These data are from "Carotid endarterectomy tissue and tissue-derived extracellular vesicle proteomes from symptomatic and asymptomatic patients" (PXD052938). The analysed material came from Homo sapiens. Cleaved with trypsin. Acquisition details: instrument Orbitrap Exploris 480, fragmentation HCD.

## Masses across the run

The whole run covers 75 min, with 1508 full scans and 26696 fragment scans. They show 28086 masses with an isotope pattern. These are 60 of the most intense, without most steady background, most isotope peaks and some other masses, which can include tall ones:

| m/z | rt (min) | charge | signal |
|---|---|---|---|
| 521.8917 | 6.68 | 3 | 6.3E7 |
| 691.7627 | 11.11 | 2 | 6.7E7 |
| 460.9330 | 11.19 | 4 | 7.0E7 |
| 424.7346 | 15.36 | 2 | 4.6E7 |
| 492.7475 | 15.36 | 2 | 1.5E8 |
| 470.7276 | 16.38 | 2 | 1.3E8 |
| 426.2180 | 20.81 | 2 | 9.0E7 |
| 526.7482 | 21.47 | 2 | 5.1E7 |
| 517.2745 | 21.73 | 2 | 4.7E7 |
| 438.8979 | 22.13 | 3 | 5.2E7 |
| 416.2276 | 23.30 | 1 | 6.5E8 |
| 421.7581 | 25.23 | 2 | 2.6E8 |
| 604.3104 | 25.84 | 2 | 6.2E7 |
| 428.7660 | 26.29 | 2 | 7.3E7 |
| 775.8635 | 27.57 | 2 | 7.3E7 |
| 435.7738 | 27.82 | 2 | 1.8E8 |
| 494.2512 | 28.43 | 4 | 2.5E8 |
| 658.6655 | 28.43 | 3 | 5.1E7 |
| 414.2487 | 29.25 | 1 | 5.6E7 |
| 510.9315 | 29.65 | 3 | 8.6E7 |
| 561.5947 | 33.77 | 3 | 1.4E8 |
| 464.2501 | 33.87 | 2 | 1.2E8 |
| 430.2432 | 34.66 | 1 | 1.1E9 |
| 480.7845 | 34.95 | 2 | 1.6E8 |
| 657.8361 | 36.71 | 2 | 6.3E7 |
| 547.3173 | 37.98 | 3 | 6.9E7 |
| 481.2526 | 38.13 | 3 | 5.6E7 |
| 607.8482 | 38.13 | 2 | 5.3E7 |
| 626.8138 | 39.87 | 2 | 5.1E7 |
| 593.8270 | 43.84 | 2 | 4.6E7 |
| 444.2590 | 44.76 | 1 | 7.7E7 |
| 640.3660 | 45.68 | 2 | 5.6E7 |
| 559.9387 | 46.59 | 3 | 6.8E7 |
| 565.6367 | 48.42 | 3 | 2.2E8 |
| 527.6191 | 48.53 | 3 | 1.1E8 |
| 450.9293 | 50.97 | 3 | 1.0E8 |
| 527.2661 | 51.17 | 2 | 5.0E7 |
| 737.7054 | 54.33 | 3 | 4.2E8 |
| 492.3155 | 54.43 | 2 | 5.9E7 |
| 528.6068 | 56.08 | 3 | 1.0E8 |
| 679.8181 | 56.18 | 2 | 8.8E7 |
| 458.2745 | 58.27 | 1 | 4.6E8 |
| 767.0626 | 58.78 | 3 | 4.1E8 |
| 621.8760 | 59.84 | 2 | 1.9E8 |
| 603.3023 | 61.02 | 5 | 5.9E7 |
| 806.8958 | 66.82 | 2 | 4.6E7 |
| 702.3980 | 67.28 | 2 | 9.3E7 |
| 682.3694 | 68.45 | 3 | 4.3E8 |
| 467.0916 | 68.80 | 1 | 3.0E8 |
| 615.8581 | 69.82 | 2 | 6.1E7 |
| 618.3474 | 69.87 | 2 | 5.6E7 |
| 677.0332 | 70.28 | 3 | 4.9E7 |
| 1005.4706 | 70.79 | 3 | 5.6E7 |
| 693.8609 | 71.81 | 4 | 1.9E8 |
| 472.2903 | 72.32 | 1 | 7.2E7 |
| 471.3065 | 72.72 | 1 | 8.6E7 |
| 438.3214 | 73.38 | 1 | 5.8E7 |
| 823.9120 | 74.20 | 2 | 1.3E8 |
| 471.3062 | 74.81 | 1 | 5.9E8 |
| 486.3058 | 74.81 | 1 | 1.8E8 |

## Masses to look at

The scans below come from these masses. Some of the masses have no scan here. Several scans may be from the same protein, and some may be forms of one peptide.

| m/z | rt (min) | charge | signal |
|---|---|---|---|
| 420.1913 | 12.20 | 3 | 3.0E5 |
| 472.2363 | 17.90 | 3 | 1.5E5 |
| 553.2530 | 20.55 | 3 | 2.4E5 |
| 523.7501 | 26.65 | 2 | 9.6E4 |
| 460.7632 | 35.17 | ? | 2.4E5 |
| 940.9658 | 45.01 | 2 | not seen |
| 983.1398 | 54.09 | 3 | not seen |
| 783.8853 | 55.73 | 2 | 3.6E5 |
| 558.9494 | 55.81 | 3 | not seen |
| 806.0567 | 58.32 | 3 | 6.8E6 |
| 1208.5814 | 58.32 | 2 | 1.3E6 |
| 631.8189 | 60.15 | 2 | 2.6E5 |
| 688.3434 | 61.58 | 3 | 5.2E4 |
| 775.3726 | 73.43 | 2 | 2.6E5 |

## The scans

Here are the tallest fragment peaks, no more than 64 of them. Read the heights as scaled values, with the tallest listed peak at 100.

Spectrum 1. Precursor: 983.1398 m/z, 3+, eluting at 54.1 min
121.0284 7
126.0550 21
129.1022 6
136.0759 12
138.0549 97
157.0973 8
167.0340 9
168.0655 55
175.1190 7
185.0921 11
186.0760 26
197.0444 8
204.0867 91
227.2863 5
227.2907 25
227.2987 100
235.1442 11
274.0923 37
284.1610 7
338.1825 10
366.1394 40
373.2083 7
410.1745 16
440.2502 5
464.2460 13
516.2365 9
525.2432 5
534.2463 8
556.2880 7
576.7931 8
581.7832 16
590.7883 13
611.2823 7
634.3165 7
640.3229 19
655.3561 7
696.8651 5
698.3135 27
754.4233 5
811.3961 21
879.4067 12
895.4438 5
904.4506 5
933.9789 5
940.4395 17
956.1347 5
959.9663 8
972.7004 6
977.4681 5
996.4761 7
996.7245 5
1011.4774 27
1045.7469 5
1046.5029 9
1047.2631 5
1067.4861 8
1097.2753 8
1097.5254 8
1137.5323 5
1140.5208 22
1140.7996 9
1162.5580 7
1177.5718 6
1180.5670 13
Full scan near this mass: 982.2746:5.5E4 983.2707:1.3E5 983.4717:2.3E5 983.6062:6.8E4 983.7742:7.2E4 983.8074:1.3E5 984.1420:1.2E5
Best candidate: IMDRM(diox)TVSTLVLGEGATEAEISM(ox)TSTR
Reliability: 45%
Not ruled out: IM(diox)DRMTVSTLVLGEGATEAEISM(ox)TSTR (confidence 40%)
The doubt is over which residue is modified.
Protein: Protein AMBP (AMBP, P02760)
Fragment matches under the best match:
121.0284 7 ?
126.0550 21 ?
129.1022 6 ?
136.0759 12 ?
138.0549 97 ?
157.0973 8 ?
167.0340 9 ?
168.0655 55 ?
175.1190 7 y1+
185.0921 11 ?
186.0760 26 ?
197.0444 8 ?
204.0867 91 ?
227.2863 5 ?
227.2907 25 ?
227.2987 100 ?
235.1442 11 ?
274.0923 37 ?
284.1610 7 ?
338.1825 10 ?
366.1394 40 ?
373.2083 7 ?
410.1745 16 ?
440.2502 5 ?
464.2460 13 y4+
516.2365 9 ?
525.2432 5 b9-H2O++
534.2463 8 b9++
556.2880 7 ?
576.7931 8 ?
581.7832 16 b10-H2O++
590.7883 13 b10++
611.2823 7 y5+
634.3165 7 y6-CH4SO+
640.3229 19 b11++
655.3561 7 ?
696.8651 5 b12++
698.3135 27 y6+
754.4233 5 ?
811.3961 21 y7+
879.4067 12 b7+
895.4438 5 b17-H2O++
904.4506 5 b17++
933.9789 5 ?
940.4395 17 y8+
956.1347 5 ?
959.9663 8 b18-H2O++
972.7004 6 ?
977.4681 5 parent-NH3+++
996.4761 7 ?
996.7245 5 ?
1011.4774 27 y9+
1045.7469 5 ?
1046.5029 9 ?
1047.2631 5 ?
1067.4861 8 b9+
1097.2753 8 ?
1097.5254 8 ?
1137.5323 5 ?
1140.5208 22 y10+
1140.7996 9 ?
1162.5580 7 b10-H2O+
1177.5718 6 y11-CH4SO+
1180.5670 13 b10+

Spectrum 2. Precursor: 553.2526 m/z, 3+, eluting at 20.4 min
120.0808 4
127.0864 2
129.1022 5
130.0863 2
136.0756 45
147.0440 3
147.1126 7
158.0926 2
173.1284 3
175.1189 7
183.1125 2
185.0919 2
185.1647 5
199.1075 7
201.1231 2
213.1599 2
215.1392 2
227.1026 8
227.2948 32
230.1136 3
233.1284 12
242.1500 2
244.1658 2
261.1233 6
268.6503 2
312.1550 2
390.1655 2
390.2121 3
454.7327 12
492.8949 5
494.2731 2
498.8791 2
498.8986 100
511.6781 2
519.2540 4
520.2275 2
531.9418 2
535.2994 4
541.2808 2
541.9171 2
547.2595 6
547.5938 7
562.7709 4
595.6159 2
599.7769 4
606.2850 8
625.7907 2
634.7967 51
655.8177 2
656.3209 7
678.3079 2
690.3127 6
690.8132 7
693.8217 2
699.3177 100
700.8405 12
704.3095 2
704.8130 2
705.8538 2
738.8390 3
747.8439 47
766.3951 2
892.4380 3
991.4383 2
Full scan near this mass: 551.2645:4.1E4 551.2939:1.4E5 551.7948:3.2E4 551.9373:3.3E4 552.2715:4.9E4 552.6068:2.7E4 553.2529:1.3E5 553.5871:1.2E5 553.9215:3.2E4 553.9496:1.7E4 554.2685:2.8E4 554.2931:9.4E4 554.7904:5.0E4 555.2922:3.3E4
Best candidate: YPEGSSEEREAFTR
Reliability: 99%
Protein: Protein-glutamine gamma-glutamyltransferase 2 (TGM2, P21980)
Fragment matches:
120.0808 4 Imm-F
127.0864 2 ?
129.1022 5 ?
130.0863 2 ?
136.0756 45 Imm-Y
147.0440 3 ?
147.1126 7 ?
158.0926 2 y1-NH3+
173.1284 3 ?
175.1189 7 y1+
183.1125 2 ?
185.0919 2 ?
185.1647 5 ?
199.1075 7 int PE-CO
201.1231 2 ?
213.1599 2 ?
215.1392 2 ?
227.1026 8 int PE
227.2948 32 ?
230.1136 3 ?
233.1284 12 a2+
242.1500 2 ?
244.1658 2 ?
261.1233 6 b2+
268.6503 2 ?
312.1550 2 ?
390.1655 2 b3+
390.2121 3 y6++
454.7327 12 y7++
492.8949 5 ?
494.2731 2 y4+
498.8791 2 ?
498.8986 100 y13+++
511.6781 2 ?
519.2540 4 y8++
520.2275 2 ?
531.9418 2 ?
535.2994 4 ?
541.2808 2 ?
541.9171 2 ?
547.2595 6 ?
547.5938 7 ?
562.7709 4 y9++
595.6159 2 ?
599.7769 4 ?
606.2850 8 y10++
625.7907 2 y11-H2O++
634.7967 51 y11++
655.8177 2 ?
656.3209 7 ?
678.3079 2 ?
690.3127 6 y12-H2O++
690.8132 7 y12-H2O++ M+1
693.8217 2 ?
699.3177 100 y12++
700.8405 12 ?
704.3095 2 ?
704.8130 2 ?
705.8538 2 ?
738.8390 3 y13-H2O++
747.8439 47 y13++
766.3951 2 ?
892.4380 3 ?
991.4383 2 ?

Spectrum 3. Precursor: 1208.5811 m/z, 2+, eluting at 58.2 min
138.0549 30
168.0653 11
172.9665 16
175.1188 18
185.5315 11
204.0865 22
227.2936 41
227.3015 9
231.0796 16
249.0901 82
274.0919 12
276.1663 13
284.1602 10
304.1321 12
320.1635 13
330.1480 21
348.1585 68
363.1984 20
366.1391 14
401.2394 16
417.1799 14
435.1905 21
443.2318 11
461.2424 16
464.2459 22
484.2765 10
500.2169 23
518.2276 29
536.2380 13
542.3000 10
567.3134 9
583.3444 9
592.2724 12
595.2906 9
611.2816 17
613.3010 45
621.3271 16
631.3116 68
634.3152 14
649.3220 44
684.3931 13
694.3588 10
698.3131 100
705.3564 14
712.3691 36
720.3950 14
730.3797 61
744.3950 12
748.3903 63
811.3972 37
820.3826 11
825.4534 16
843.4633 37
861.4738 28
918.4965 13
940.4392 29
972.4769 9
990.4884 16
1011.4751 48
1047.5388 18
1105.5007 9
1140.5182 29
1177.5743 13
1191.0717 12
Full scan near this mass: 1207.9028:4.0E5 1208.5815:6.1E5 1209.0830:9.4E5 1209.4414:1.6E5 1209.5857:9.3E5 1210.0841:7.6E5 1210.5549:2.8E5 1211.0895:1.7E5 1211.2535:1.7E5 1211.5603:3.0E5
Best candidate: M(ox)TVSTLVLGEGATEAEISM(ox)TSTR
Reliability: 99%
Protein: Protein AMBP (AMBP, P02760)
Fragment matches:
138.0549 30 ?
168.0653 11 ?
172.9665 16 ?
175.1188 18 y1+
185.5315 11 ?
204.0865 22 ?
227.2936 41 ?
227.3015 9 ?
231.0796 16 b2-H2O+
249.0901 82 b2+
274.0919 12 ?
276.1663 13 y2+
284.1602 10 b3-CH4SO+
304.1321 12 ?
320.1635 13 a3+
330.1480 21 b3-H2O+
348.1585 68 b3+
363.1984 20 y3+
366.1391 14 ?
401.2394 16 int VSTL
417.1799 14 b4-H2O+
435.1905 21 b4+
443.2318 11 ?
461.2424 16 ?
464.2459 22 y4+
484.2765 10 ?
500.2169 23 ?
518.2276 29 b5-H2O+
536.2380 13 b5+
542.3000 10 ?
567.3134 9 ?
583.3444 9 ?
592.2724 12 ?
595.2906 9 ?
611.2816 17 y5+
613.3010 45 ?
621.3271 16 a6+
631.3116 68 b6-H2O+
634.3152 14 y6-CH4SO+
649.3220 44 b6+
684.3931 13 b7-CH4SO+
694.3588 10 ?
698.3131 100 y6+
705.3564 14 ?
712.3691 36 ?
720.3950 14 a7+
730.3797 61 b7-H2O+
744.3950 12 ?
748.3903 63 b7+
811.3972 37 y7+
820.3826 11 ?
825.4534 16 ?
843.4633 37 b8-H2O+
861.4738 28 b8+
918.4965 13 b9+
940.4392 29 y8+
972.4769 9 ?
990.4884 16 ?
1011.4751 48 y9+
1047.5388 18 b10+
1105.5007 9 ?
1140.5182 29 y10+
1177.5743 13 y11-CH4SO+
1191.0717 12 ?

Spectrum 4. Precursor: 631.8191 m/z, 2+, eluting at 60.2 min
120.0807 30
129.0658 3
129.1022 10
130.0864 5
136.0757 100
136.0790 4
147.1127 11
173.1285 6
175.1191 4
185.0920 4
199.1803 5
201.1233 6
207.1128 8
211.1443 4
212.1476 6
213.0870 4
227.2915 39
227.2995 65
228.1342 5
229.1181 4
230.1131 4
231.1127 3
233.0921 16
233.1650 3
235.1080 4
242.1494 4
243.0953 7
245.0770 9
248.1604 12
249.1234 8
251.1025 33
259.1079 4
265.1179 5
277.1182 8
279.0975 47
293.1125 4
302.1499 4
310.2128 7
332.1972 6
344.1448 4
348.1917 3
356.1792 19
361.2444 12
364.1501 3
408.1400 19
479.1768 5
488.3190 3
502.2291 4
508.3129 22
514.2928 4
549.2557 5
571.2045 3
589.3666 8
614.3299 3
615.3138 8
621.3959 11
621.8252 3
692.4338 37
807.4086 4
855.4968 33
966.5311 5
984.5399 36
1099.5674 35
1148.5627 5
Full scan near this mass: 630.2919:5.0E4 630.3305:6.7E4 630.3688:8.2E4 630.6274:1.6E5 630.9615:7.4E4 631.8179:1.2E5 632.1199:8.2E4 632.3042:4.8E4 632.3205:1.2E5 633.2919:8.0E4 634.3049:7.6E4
Best candidate: YDEYAIFLTK
Reliability: 99%
Protein: Protein AMBP (AMBP, P02760)
Fragment matches:
120.0807 30 Imm-F
129.0658 3 ?
129.1022 10 y1-H2O+
130.0864 5 y1-NH3+
136.0757 100 Imm-Y
136.0790 4 ?
147.1127 11 y1+
173.1285 6 ?
175.1191 4 ?
185.0920 4 ?
199.1803 5 ?
201.1233 6 ?
207.1128 8 int YA-CO
211.1443 4 ?
212.1476 6 ?
213.0870 4 ?
227.2915 39 ?
227.2995 65 ?
228.1342 5 ?
229.1181 4 ?
230.1131 4 ?
231.1127 3 ?
233.0921 16 ?
233.1650 3 ?
235.1080 4 int YA
242.1494 4 ?
243.0953 7 ?
245.0770 9 int DE
248.1604 12 y2+
249.1234 8 ?
251.1025 33 a2+
259.1079 4 ?
265.1179 5 int EY-CO
277.1182 8 ?
279.0975 47 b2+
293.1125 4 int EY
302.1499 4 ?
310.2128 7 ?
332.1972 6 int AIF
344.1448 4 ?
348.1917 3 int YAI
356.1792 19 ?
361.2444 12 y3+
364.1501 3 int EYA
408.1400 19 b3+
479.1768 5 int DEYA
488.3190 3 ?
502.2291 4 ?
508.3129 22 y4+
514.2928 4 ?
549.2557 5 ?
571.2045 3 b4+
589.3666 8 ?
614.3299 3 ?
615.3138 8 ?
621.3959 11 y5+
621.8252 3 ?
692.4338 37 y6+
807.4086 4 ?
855.4968 33 y7+
966.5311 5 y8-H2O+
984.5399 36 y8+
1099.5674 35 y9+
1148.5627 5 ?

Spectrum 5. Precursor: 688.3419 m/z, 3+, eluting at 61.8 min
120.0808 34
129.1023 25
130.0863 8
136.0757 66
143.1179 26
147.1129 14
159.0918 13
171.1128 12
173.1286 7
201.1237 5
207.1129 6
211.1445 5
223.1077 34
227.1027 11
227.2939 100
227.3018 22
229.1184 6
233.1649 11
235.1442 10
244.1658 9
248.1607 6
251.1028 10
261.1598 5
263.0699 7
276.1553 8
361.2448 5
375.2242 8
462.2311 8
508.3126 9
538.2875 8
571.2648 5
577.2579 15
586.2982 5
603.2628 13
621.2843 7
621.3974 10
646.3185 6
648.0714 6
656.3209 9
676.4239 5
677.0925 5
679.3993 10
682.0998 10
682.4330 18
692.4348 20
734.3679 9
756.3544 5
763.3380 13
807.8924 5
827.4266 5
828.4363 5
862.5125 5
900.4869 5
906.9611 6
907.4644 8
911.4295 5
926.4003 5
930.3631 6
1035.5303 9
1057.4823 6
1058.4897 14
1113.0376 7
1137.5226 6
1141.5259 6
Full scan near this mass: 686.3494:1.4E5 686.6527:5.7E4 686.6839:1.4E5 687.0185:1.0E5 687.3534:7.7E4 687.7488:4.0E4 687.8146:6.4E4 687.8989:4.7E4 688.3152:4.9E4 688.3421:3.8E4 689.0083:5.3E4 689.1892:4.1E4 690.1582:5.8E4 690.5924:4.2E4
Compared with scan 4, this peptide measures about 800.38 Da heavier. Shared peaks include that scan's y1+, y2+, y3+, y4+, y5+ and y6+.
Best candidate: SYVVHTNYDEYAIFLTK
Reliability: 99%
Protein: Protein AMBP (AMBP, P02760)
Fragment matches:
120.0808 34 Imm-F
129.1023 25 y1-H2O+
130.0863 8 y1-NH3+
136.0757 66 Imm-Y
143.1179 26 ?
147.1129 14 y1+
159.0918 13 ?
171.1128 12 ?
173.1286 7 ?
201.1237 5 ?
207.1129 6 ?
211.1445 5 ?
223.1077 34 a2+
227.1027 11 ?
227.2939 100 ?
227.3018 22 ?
229.1184 6 ?
233.1649 11 ?
235.1442 10 ?
244.1658 9 ?
248.1607 6 y2+
251.1028 10 b2+
261.1598 5 ?
263.0699 7 ?
276.1553 8 ?
361.2448 5 y3+
375.2242 8 ?
462.2311 8 ?
508.3126 9 y4+
538.2875 8 ?
571.2648 5 ?
577.2579 15 ?
586.2982 5 b5+
603.2628 13 ?
621.2843 7 ?
621.3974 10 y5+
646.3185 6 ?
648.0714 6 ?
656.3209 9 ?
676.4239 5 ?
677.0925 5 ?
679.3993 10 ?
682.0998 10 ?
682.4330 18 ?
692.4348 20 y6+
734.3679 9 ?
756.3544 5 ?
763.3380 13 ?
807.8924 5 y13++
827.4266 5 ?
828.4363 5 ?
862.5125 5 ?
900.4869 5 ?
906.9611 6 y15++
907.4644 8 y15++ M+1
911.4295 5 ?
926.4003 5 ?
930.3631 6 ?
1035.5303 9 ?
1057.4823 6 ?
1058.4897 14 ?
1113.0376 7 ?
1137.5226 6 ?
1141.5259 6 ?

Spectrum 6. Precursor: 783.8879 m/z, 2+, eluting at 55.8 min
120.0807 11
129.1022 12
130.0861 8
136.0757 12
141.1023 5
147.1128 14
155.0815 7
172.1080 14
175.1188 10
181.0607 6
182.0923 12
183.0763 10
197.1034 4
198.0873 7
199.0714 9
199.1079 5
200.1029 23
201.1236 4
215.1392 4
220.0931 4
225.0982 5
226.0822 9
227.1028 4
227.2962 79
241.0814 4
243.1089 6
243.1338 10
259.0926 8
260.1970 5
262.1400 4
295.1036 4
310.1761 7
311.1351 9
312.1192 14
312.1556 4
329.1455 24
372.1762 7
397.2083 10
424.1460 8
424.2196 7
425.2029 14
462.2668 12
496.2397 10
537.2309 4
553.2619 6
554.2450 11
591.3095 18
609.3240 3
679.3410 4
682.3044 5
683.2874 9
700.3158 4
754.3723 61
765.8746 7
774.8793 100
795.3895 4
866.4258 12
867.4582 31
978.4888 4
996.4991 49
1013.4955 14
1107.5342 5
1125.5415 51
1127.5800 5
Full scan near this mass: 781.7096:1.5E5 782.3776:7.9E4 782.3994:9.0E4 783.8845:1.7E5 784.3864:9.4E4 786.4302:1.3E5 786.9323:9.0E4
Best candidate: QAELEEIYESSIR
Reliability: 99%
Protein: Adhesion G protein-coupled receptor E5 (ADGRE5, P48960)
Fragment matches:
120.0807 11 ?
129.1022 12 ?
130.0861 8 ?
136.0757 12 Imm-Y
141.1023 5 ?
147.1128 14 ?
155.0815 7 ?
172.1080 14 a2+
175.1188 10 y1+
181.0607 6 ?
182.0923 12 b2-H2O+
183.0763 10 b2-NH3+
197.1034 4 ?
198.0873 7 ?
199.0714 9 ?
199.1079 5 ?
200.1029 23 b2+
201.1236 4 int SI
215.1392 4 int EL-CO
220.0931 4 ?
225.0982 5 ?
226.0822 9 ?
227.1028 4 ?
227.2962 79 ?
241.0814 4 int EE-H2O
243.1089 6 ?
243.1338 10 int EL
259.0926 8 int EE
260.1970 5 ?
262.1400 4 ?
295.1036 4 ?
310.1761 7 ?
311.1351 9 b3-H2O+
312.1192 14 b3-NH3+
312.1556 4 ?
329.1455 24 b3+
372.1762 7 int ELE
397.2083 10 ?
424.1460 8 ?
424.2196 7 b4-H2O+
425.2029 14 b4-NH3+
462.2668 12 y4+
496.2397 10 ?
537.2309 4 ?
553.2619 6 b5-H2O+
554.2450 11 b5-NH3+
591.3095 18 y5+
609.3240 3 ?
679.3410 4 ?
682.3044 5 b6-H2O+
683.2874 9 b6-NH3+
700.3158 4 b6+
754.3723 61 y6+
765.8746 7 ?
774.8793 100 parent-H2O++
795.3895 4 b7-H2O+
866.4258 12 ?
867.4582 31 y7+
978.4888 4 y8-H2O+
996.4991 49 y8+
1013.4955 14 ?
1107.5342 5 y9-H2O+
1125.5415 51 y9+
1127.5800 5 ?

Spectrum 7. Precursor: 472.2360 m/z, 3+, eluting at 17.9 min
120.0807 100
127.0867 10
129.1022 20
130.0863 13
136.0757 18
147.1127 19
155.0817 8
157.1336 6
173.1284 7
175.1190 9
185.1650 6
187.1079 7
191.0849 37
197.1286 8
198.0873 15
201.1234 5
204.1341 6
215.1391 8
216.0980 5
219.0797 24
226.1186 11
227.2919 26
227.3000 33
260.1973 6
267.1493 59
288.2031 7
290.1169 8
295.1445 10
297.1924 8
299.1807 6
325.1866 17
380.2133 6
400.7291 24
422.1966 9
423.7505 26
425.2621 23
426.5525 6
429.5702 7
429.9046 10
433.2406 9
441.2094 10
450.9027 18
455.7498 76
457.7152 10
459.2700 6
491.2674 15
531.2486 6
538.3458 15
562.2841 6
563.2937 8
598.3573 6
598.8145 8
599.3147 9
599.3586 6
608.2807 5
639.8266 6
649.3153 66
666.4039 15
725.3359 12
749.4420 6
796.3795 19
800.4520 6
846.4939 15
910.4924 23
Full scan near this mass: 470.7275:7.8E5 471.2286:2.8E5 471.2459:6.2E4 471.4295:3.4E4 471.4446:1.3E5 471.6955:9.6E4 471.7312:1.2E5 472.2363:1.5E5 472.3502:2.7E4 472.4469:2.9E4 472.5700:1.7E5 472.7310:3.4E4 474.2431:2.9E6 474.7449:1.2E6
Best candidate: M(ox)AAGSAPM(ox)QLHLR
Reliability: 99%
Protein: Apolipoprotein M (APOM, O95445)
Fragment matches:
120.0807 100 ?
127.0867 10 ?
129.1022 20 ?
130.0863 13 ?
136.0757 18 ?
147.1127 19 ?
155.0817 8 b2-CH4SO+
157.1336 6 ?
173.1284 7 ?
175.1190 9 y1+
185.1650 6 ?
187.1079 7 ?
191.0849 37 a2+
197.1286 8 ?
198.0873 15 int AGS-H2O
201.1234 5 ?
204.1341 6 ?
215.1391 8 ?
216.0980 5 int AGS
219.0797 24 b2+
226.1186 11 b3-CH4SO+
227.2919 26 ?
227.3000 33 ?
260.1973 6 ?
267.1493 59 ?
288.2031 7 y2+
290.1169 8 b3+
295.1445 10 ?
297.1924 8 ?
299.1807 6 ?
325.1866 17 ?
380.2133 6 ?
400.7291 24 ?
422.1966 9 ?
423.7505 26 y7-CH4SO++
425.2621 23 y3+
426.5525 6 ?
429.5702 7 ?
429.9046 10 ?
433.2406 9 ?
441.2094 10 b6-CH4SO+
450.9027 18 parent-CH4SO+++
455.7498 76 y7++
457.7152 10 ?
459.2700 6 y8-CH4SO++
491.2674 15 y8++
531.2486 6 ?
538.3458 15 y4+
562.2841 6 ?
563.2937 8 y10++
598.3573 6 ?
598.8145 8 y11++
599.3147 9 y11++ M+1
599.3586 6 ?
608.2807 5 ?
639.8266 6 ?
649.3153 66 ?
666.4039 15 y5+
725.3359 12 ?
749.4420 6 y6-CH4SO+
796.3795 19 ?
800.4520 6 ?
846.4939 15 y7-CH4SO+
910.4924 23 y7+

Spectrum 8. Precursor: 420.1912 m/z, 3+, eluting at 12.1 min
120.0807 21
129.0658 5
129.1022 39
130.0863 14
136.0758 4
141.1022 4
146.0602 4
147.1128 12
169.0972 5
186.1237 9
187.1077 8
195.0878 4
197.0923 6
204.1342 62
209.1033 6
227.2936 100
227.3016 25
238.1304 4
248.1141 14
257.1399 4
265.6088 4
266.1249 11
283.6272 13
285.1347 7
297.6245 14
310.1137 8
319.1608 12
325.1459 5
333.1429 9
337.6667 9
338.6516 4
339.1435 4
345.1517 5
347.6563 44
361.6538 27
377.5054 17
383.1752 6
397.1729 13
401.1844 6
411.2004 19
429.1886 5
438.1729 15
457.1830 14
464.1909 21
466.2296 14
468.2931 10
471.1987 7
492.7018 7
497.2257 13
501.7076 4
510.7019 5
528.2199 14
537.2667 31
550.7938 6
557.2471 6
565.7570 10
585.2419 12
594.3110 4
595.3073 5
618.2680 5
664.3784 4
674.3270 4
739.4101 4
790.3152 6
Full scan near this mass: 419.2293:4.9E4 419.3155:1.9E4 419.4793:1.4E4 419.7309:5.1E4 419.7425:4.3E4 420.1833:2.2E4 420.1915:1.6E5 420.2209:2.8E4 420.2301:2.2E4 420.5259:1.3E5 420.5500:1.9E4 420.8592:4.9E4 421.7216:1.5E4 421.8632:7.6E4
Best candidate: GAHGDFHAFDGK
Reliability: 99%
Protein: Macrophage metalloelastase (MMP12, P39900)
Fragment matches:
120.0807 21 Imm-F
129.0658 5 b2+
129.1022 39 y1-H2O+
130.0863 14 y1-NH3+
136.0758 4 ?
141.1022 4 ?
146.0602 4 ?
147.1128 12 y1+
169.0972 5 ?
186.1237 9 y2-H2O+
187.1077 8 y2-NH3+
195.0878 4 int HG
197.0923 6 ?
204.1342 62 y2+
209.1033 6 int AH
227.2936 100 ?
227.3016 25 ?
238.1304 4 a3+
248.1141 14 b3-H2O+
257.1399 4 int FH-CO
265.6088 4 ?
266.1249 11 b3+
283.6272 13 ?
285.1347 7 int FH
297.6245 14 ?
310.1137 8 int HGD
319.1608 12 y3+
325.1459 5 ?
333.1429 9 ?
337.6667 9 y6++
338.6516 4 ?
339.1435 4 ?
345.1517 5 ?
347.6563 44 ?
361.6538 27 b7++
377.5054 17 y10+++
383.1752 6 ?
397.1729 13 b8++
401.1844 6 y11+++
411.2004 19 y7++
429.1886 5 ?
438.1729 15 b5+
457.1830 14 int HGDF
464.1909 21 ?
466.2296 14 y4+
468.2931 10 ?
471.1987 7 int DFHA
492.7018 7 ?
497.2257 13 y9++
501.7076 4 ?
510.7019 5 ?
528.2199 14 b10++
537.2667 31 y5+
550.7938 6 ?
557.2471 6 a6+
565.7570 10 y10++
585.2419 12 b6+
594.3110 4 ?
595.3073 5 ?
618.2680 5 ?
664.3784 4 ?
674.3270 4 y6+
739.4101 4 ?
790.3152 6 ?

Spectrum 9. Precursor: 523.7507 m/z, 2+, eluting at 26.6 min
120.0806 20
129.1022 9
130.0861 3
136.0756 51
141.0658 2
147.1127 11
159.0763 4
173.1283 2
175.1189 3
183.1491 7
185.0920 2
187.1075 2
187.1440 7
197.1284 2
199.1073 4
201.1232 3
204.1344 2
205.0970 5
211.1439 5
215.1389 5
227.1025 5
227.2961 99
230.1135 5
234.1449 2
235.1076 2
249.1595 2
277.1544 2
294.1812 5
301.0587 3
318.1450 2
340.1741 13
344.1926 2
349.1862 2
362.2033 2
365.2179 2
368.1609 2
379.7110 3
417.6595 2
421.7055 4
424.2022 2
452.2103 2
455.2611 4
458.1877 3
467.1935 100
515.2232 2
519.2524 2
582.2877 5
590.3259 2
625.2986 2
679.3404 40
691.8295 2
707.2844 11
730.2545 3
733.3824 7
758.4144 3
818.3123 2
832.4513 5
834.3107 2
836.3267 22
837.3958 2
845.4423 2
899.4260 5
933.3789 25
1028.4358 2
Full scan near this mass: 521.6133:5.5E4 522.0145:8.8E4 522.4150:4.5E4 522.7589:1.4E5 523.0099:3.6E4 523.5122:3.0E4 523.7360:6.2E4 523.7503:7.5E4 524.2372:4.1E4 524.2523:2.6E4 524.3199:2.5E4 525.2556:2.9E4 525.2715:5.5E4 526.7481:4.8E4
Best candidate: FGYPGYQSK
Reliability: 99%
Protein: Metalloproteinase inhibitor 3 (TIMP3, P35625)
Fragment matches:
120.0806 20 Imm-F
129.1022 9 y1-H2O+
130.0861 3 y1-NH3+
136.0756 51 Imm-Y
141.0658 2 ?
147.1127 11 y1+
159.0763 4 ?
173.1283 2 ?
175.1189 3 ?
183.1491 7 ?
185.0920 2 ?
187.1075 2 ?
187.1440 7 ?
197.1284 2 ?
199.1073 4 ?
201.1232 3 ?
204.1344 2 ?
205.0970 5 b2+
211.1439 5 ?
215.1389 5 ?
227.1025 5 ?
227.2961 99 ?
230.1135 5 ?
234.1449 2 y2+
235.1076 2 ?
249.1595 2 ?
277.1544 2 ?
294.1812 5 ?
301.0587 3 ?
318.1450 2 int GYP
340.1741 13 y6++
344.1926 2 y3-H2O+
349.1862 2 ?
362.2033 2 y3+
365.2179 2 ?
368.1609 2 b3+
379.7110 3 ?
417.6595 2 ?
421.7055 4 y7++
424.2022 2 ?
452.2103 2 ?
455.2611 4 ?
458.1877 3 ?
467.1935 100 ?
515.2232 2 ?
519.2524 2 ?
582.2877 5 y5+
590.3259 2 ?
625.2986 2 ?
679.3404 40 y6+
691.8295 2 ?
707.2844 11 ?
730.2545 3 ?
733.3824 7 ?
758.4144 3 ?
818.3123 2 ?
832.4513 5 ?
834.3107 2 ?
836.3267 22 ?
837.3958 2 ?
845.4423 2 ?
899.4260 5 y8+
933.3789 25 ?
1028.4358 2 ?

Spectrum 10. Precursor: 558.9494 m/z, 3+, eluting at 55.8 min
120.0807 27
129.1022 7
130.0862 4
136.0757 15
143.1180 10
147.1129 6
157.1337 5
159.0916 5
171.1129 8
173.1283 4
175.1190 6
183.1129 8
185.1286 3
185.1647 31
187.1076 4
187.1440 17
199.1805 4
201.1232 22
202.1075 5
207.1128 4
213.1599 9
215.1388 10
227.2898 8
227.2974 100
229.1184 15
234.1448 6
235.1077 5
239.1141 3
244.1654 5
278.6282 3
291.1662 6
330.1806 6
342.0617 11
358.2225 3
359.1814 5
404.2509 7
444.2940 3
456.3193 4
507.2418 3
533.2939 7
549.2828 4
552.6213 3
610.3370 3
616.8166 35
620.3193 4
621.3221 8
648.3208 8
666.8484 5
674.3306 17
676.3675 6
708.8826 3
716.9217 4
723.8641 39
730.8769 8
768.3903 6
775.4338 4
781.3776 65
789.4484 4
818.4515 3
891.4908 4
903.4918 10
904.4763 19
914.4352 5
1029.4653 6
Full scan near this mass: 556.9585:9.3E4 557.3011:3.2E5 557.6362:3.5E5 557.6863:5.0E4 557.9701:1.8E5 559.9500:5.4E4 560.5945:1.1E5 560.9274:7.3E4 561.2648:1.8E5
Best candidate: LDVDWRELN(deam)ELGSK
Reliability: 99%
Protein: Complement C2 (C2, P06681)
Fragment matches:
120.0807 27 ?
129.1022 7 y1-H2O+
130.0862 4 y1-NH3+
136.0757 15 ?
143.1180 10 ?
147.1129 6 y1+
157.1337 5 ?
159.0916 5 Imm-W
171.1129 8 ?
173.1283 4 ?
175.1190 6 ?
183.1129 8 ?
185.1286 3 ?
185.1647 31 ?
187.1076 4 ?
187.1440 17 ?
199.1805 4 ?
201.1232 22 a2+
202.1075 5 ?
207.1128 4 ?
213.1599 9 ?
215.1388 10 ?
227.2898 8 ?
227.2974 100 ?
229.1184 15 b2+
234.1448 6 y2+
235.1077 5 ?
239.1141 3 ?
244.1654 5 ?
278.6282 3 ?
291.1662 6 y3+
330.1806 6 ?
342.0617 11 ?
358.2225 3 ?
359.1814 5 ?
404.2509 7 y4+
444.2940 3 ?
456.3193 4 ?
507.2418 3 ?
533.2939 7 y5+
549.2828 4 ?
552.6213 3 ?
610.3370 3 ?
616.8166 35 y10++
620.3193 4 ?
621.3221 8 ?
648.3208 8 y6+
666.8484 5 ?
674.3306 17 y11++
676.3675 6 ?
708.8826 3 ?
716.9217 4 ?
723.8641 39 y12++
730.8769 8 ?
768.3903 6 ?
775.4338 4 ?
781.3776 65 y13++
789.4484 4 ?
818.4515 3 ?
891.4908 4 ?
903.4918 10 ?
904.4763 19 ?
914.4352 5 b7+
1029.4653 6 ?

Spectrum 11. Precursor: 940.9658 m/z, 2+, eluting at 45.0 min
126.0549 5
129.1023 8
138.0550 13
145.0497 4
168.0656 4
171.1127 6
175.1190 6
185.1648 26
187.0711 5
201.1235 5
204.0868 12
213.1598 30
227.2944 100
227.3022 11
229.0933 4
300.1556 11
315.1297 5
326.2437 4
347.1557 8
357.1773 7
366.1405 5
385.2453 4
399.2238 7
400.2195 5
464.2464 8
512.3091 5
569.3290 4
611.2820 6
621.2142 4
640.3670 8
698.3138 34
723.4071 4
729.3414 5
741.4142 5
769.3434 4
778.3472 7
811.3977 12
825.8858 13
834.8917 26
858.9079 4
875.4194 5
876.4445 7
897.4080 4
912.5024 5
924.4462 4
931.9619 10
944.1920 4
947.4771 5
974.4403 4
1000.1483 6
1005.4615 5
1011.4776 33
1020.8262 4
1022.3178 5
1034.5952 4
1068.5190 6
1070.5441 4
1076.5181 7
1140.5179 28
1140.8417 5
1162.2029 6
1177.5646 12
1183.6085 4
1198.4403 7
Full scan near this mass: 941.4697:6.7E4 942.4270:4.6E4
Relative to scan 3, the neutral mass is about 535.23 Da lighter. The peaks in common include that scan's y1+, y4+, y5+, y6+, y7+, y9+ and y10+. Shifted by that mass: that scan's b7+ to 213.1598 (b2+ here), b8+ to 326.2437 (b3+ here), b10+ to 512.3091 (b5+ here).
Best candidate: LVLGEGATEAEISM(ox)TSTR
Reliability: 99%
Protein: Protein AMBP (AMBP, P02760)
Fragment matches:
126.0549 5 ?
129.1023 8 ?
138.0550 13 ?
145.0497 4 ?
168.0656 4 ?
171.1127 6 int LG
175.1190 6 y1+
185.1648 26 a2+
187.0711 5 int GE
201.1235 5 int IS
204.0868 12 ?
213.1598 30 b2+
227.2944 100 ?
227.3022 11 ?
229.0933 4 ?
300.1556 11 int LGE
315.1297 5 int GEGA
326.2437 4 b3+
347.1557 8 ?
357.1773 7 int LGEG
366.1405 5 ?
385.2453 4 ?
399.2238 7 int VLGE
400.2195 5 ?
464.2464 8 y4+
512.3091 5 b5+
569.3290 4 b6+
611.2820 6 y5+
621.2142 4 ?
640.3670 8 b7+
698.3138 34 y6+
723.4071 4 b8-H2O+
729.3414 5 ?
741.4142 5 b8+
769.3434 4 y15-H2O++
778.3472 7 y15++
811.3977 12 y7+
825.8858 13 y16-H2O++
834.8917 26 y16++
858.9079 4 ?
875.4194 5 y17-H2O++
876.4445 7 y8-CH4SO+
897.4080 4 ?
912.5024 5 ?
924.4462 4 ?
931.9619 10 parent-H2O++
944.1920 4 ?
947.4771 5 y9-CH4SO+
974.4403 4 ?
1000.1483 6 ?
1005.4615 5 ?
1011.4776 33 y9+
1020.8262 4 ?
1022.3178 5 ?
1034.5952 4 ?
1068.5190 6 ?
1070.5441 4 b11+
1076.5181 7 y10-CH4SO+
1140.5179 28 y10+
1140.8417 5 ?
1162.2029 6 ?
1177.5646 12 y11-CH4SO+
1183.6085 4 ?
1198.4403 7 ?

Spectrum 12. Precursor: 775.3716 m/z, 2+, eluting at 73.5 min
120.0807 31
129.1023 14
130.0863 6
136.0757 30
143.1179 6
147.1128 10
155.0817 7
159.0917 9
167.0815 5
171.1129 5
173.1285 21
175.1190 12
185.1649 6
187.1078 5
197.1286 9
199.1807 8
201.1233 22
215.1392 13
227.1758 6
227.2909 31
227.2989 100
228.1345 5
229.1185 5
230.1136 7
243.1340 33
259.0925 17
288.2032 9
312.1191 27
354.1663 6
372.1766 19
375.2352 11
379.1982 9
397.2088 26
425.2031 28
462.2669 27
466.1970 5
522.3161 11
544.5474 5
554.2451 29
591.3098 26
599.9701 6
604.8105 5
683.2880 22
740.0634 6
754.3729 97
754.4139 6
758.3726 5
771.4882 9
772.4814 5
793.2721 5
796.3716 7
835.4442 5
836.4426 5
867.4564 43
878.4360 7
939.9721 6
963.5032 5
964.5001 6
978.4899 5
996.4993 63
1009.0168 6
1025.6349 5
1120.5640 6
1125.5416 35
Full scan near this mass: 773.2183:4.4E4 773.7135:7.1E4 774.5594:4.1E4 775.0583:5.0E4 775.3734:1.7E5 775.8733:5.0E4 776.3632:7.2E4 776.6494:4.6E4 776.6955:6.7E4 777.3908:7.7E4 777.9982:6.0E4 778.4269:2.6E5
Compared with scan 6, the neutral mass is about 17.03 Da lighter. The peaks in common include scan 6's y1+, y4+, y5+, y6+, y7+, y8+ and y9+. Moved by the same mass: scan 6's b3+ to 312.1191, b6+ to 683.2880.
Best candidate: (pyro)-QAELEEIYESSIR
Reliability: 99%
Protein: Adhesion G protein-coupled receptor E5 (ADGRE5, P48960)
Fragment matches:
120.0807 31 ?
129.1023 14 ?
130.0863 6 ?
136.0757 30 Imm-Y
143.1179 6 ?
147.1128 10 ?
155.0817 7 a2+
159.0917 9 ?
167.0815 5 ?
171.1129 5 ?
173.1285 21 int SI-CO
175.1190 12 y1+
185.1649 6 ?
187.1078 5 ?
197.1286 9 ?
199.1807 8 ?
201.1233 22 int SI
215.1392 13 int EL-CO
227.1758 6 ?
227.2909 31 ?
227.2989 100 ?
228.1345 5 ?
229.1185 5 ?
230.1136 7 ?
243.1340 33 int EL
259.0925 17 int EE
288.2032 9 y2+
312.1191 27 b3+
354.1663 6 int ELE-H2O
372.1766 19 int ELE
375.2352 11 y3+
379.1982 9 ?
397.2088 26 a4+
425.2031 28 b4+
462.2669 27 y4+
466.1970 5 ?
522.3161 11 ?
544.5474 5 ?
554.2451 29 b5+
591.3098 26 y5+
599.9701 6 ?
604.8105 5 ?
683.2880 22 b6+
740.0634 6 ?
754.3729 97 y6+
754.4139 6 ?
758.3726 5 ?
771.4882 9 ?
772.4814 5 ?
793.2721 5 ?
796.3716 7 b7+
835.4442 5 ?
836.4426 5 ?
867.4564 43 y7+
878.4360 7 ?
939.9721 6 ?
963.5032 5 ?
964.5001 6 ?
978.4899 5 y8-H2O+
996.4993 63 y8+
1009.0168 6 ?
1025.6349 5 ?
1120.5640 6 ?
1125.5416 35 y9+

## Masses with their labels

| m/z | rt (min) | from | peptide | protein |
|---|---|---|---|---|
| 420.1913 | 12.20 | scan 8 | GAHGDFHAFDGK | MMP12 |
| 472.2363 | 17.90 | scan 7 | M(ox)AAGSAPM(ox)QLHLR | APOM |
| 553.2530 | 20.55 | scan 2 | YPEGSSEEREAFTR | TGM2 |
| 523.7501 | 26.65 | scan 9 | FGYPGYQSK | TIMP3 |
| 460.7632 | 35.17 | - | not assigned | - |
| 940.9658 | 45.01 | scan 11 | LVLGEGATEAEISM(ox)TSTR | AMBP |
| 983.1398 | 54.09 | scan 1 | IMDRM(diox)TVSTLVLGEGATEAEISM(ox)TSTR (site uncertain) | AMBP |
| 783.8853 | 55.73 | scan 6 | QAELEEIYESSIR | ADGRE5 |
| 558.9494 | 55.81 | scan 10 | LDVDWRELN(deam)ELGSK | C2 |
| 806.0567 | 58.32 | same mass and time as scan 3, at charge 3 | M(ox)TVSTLVLGEGATEAEISM(ox)TSTR | AMBP |
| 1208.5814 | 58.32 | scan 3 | M(ox)TVSTLVLGEGATEAEISM(ox)TSTR | AMBP |
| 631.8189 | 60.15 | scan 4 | YDEYAIFLTK | AMBP |
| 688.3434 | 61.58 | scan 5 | SYVVHTNYDEYAIFLTK | AMBP |
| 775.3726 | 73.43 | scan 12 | (pyro)-QAELEEIYESSIR | ADGRE5 |

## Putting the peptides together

- Scans 1, 3, 4, 5 and 11: 5 peptides of Protein AMBP (AMBP, P02760). These scans cover residues 59-85 and 120-136 of its 352 residues.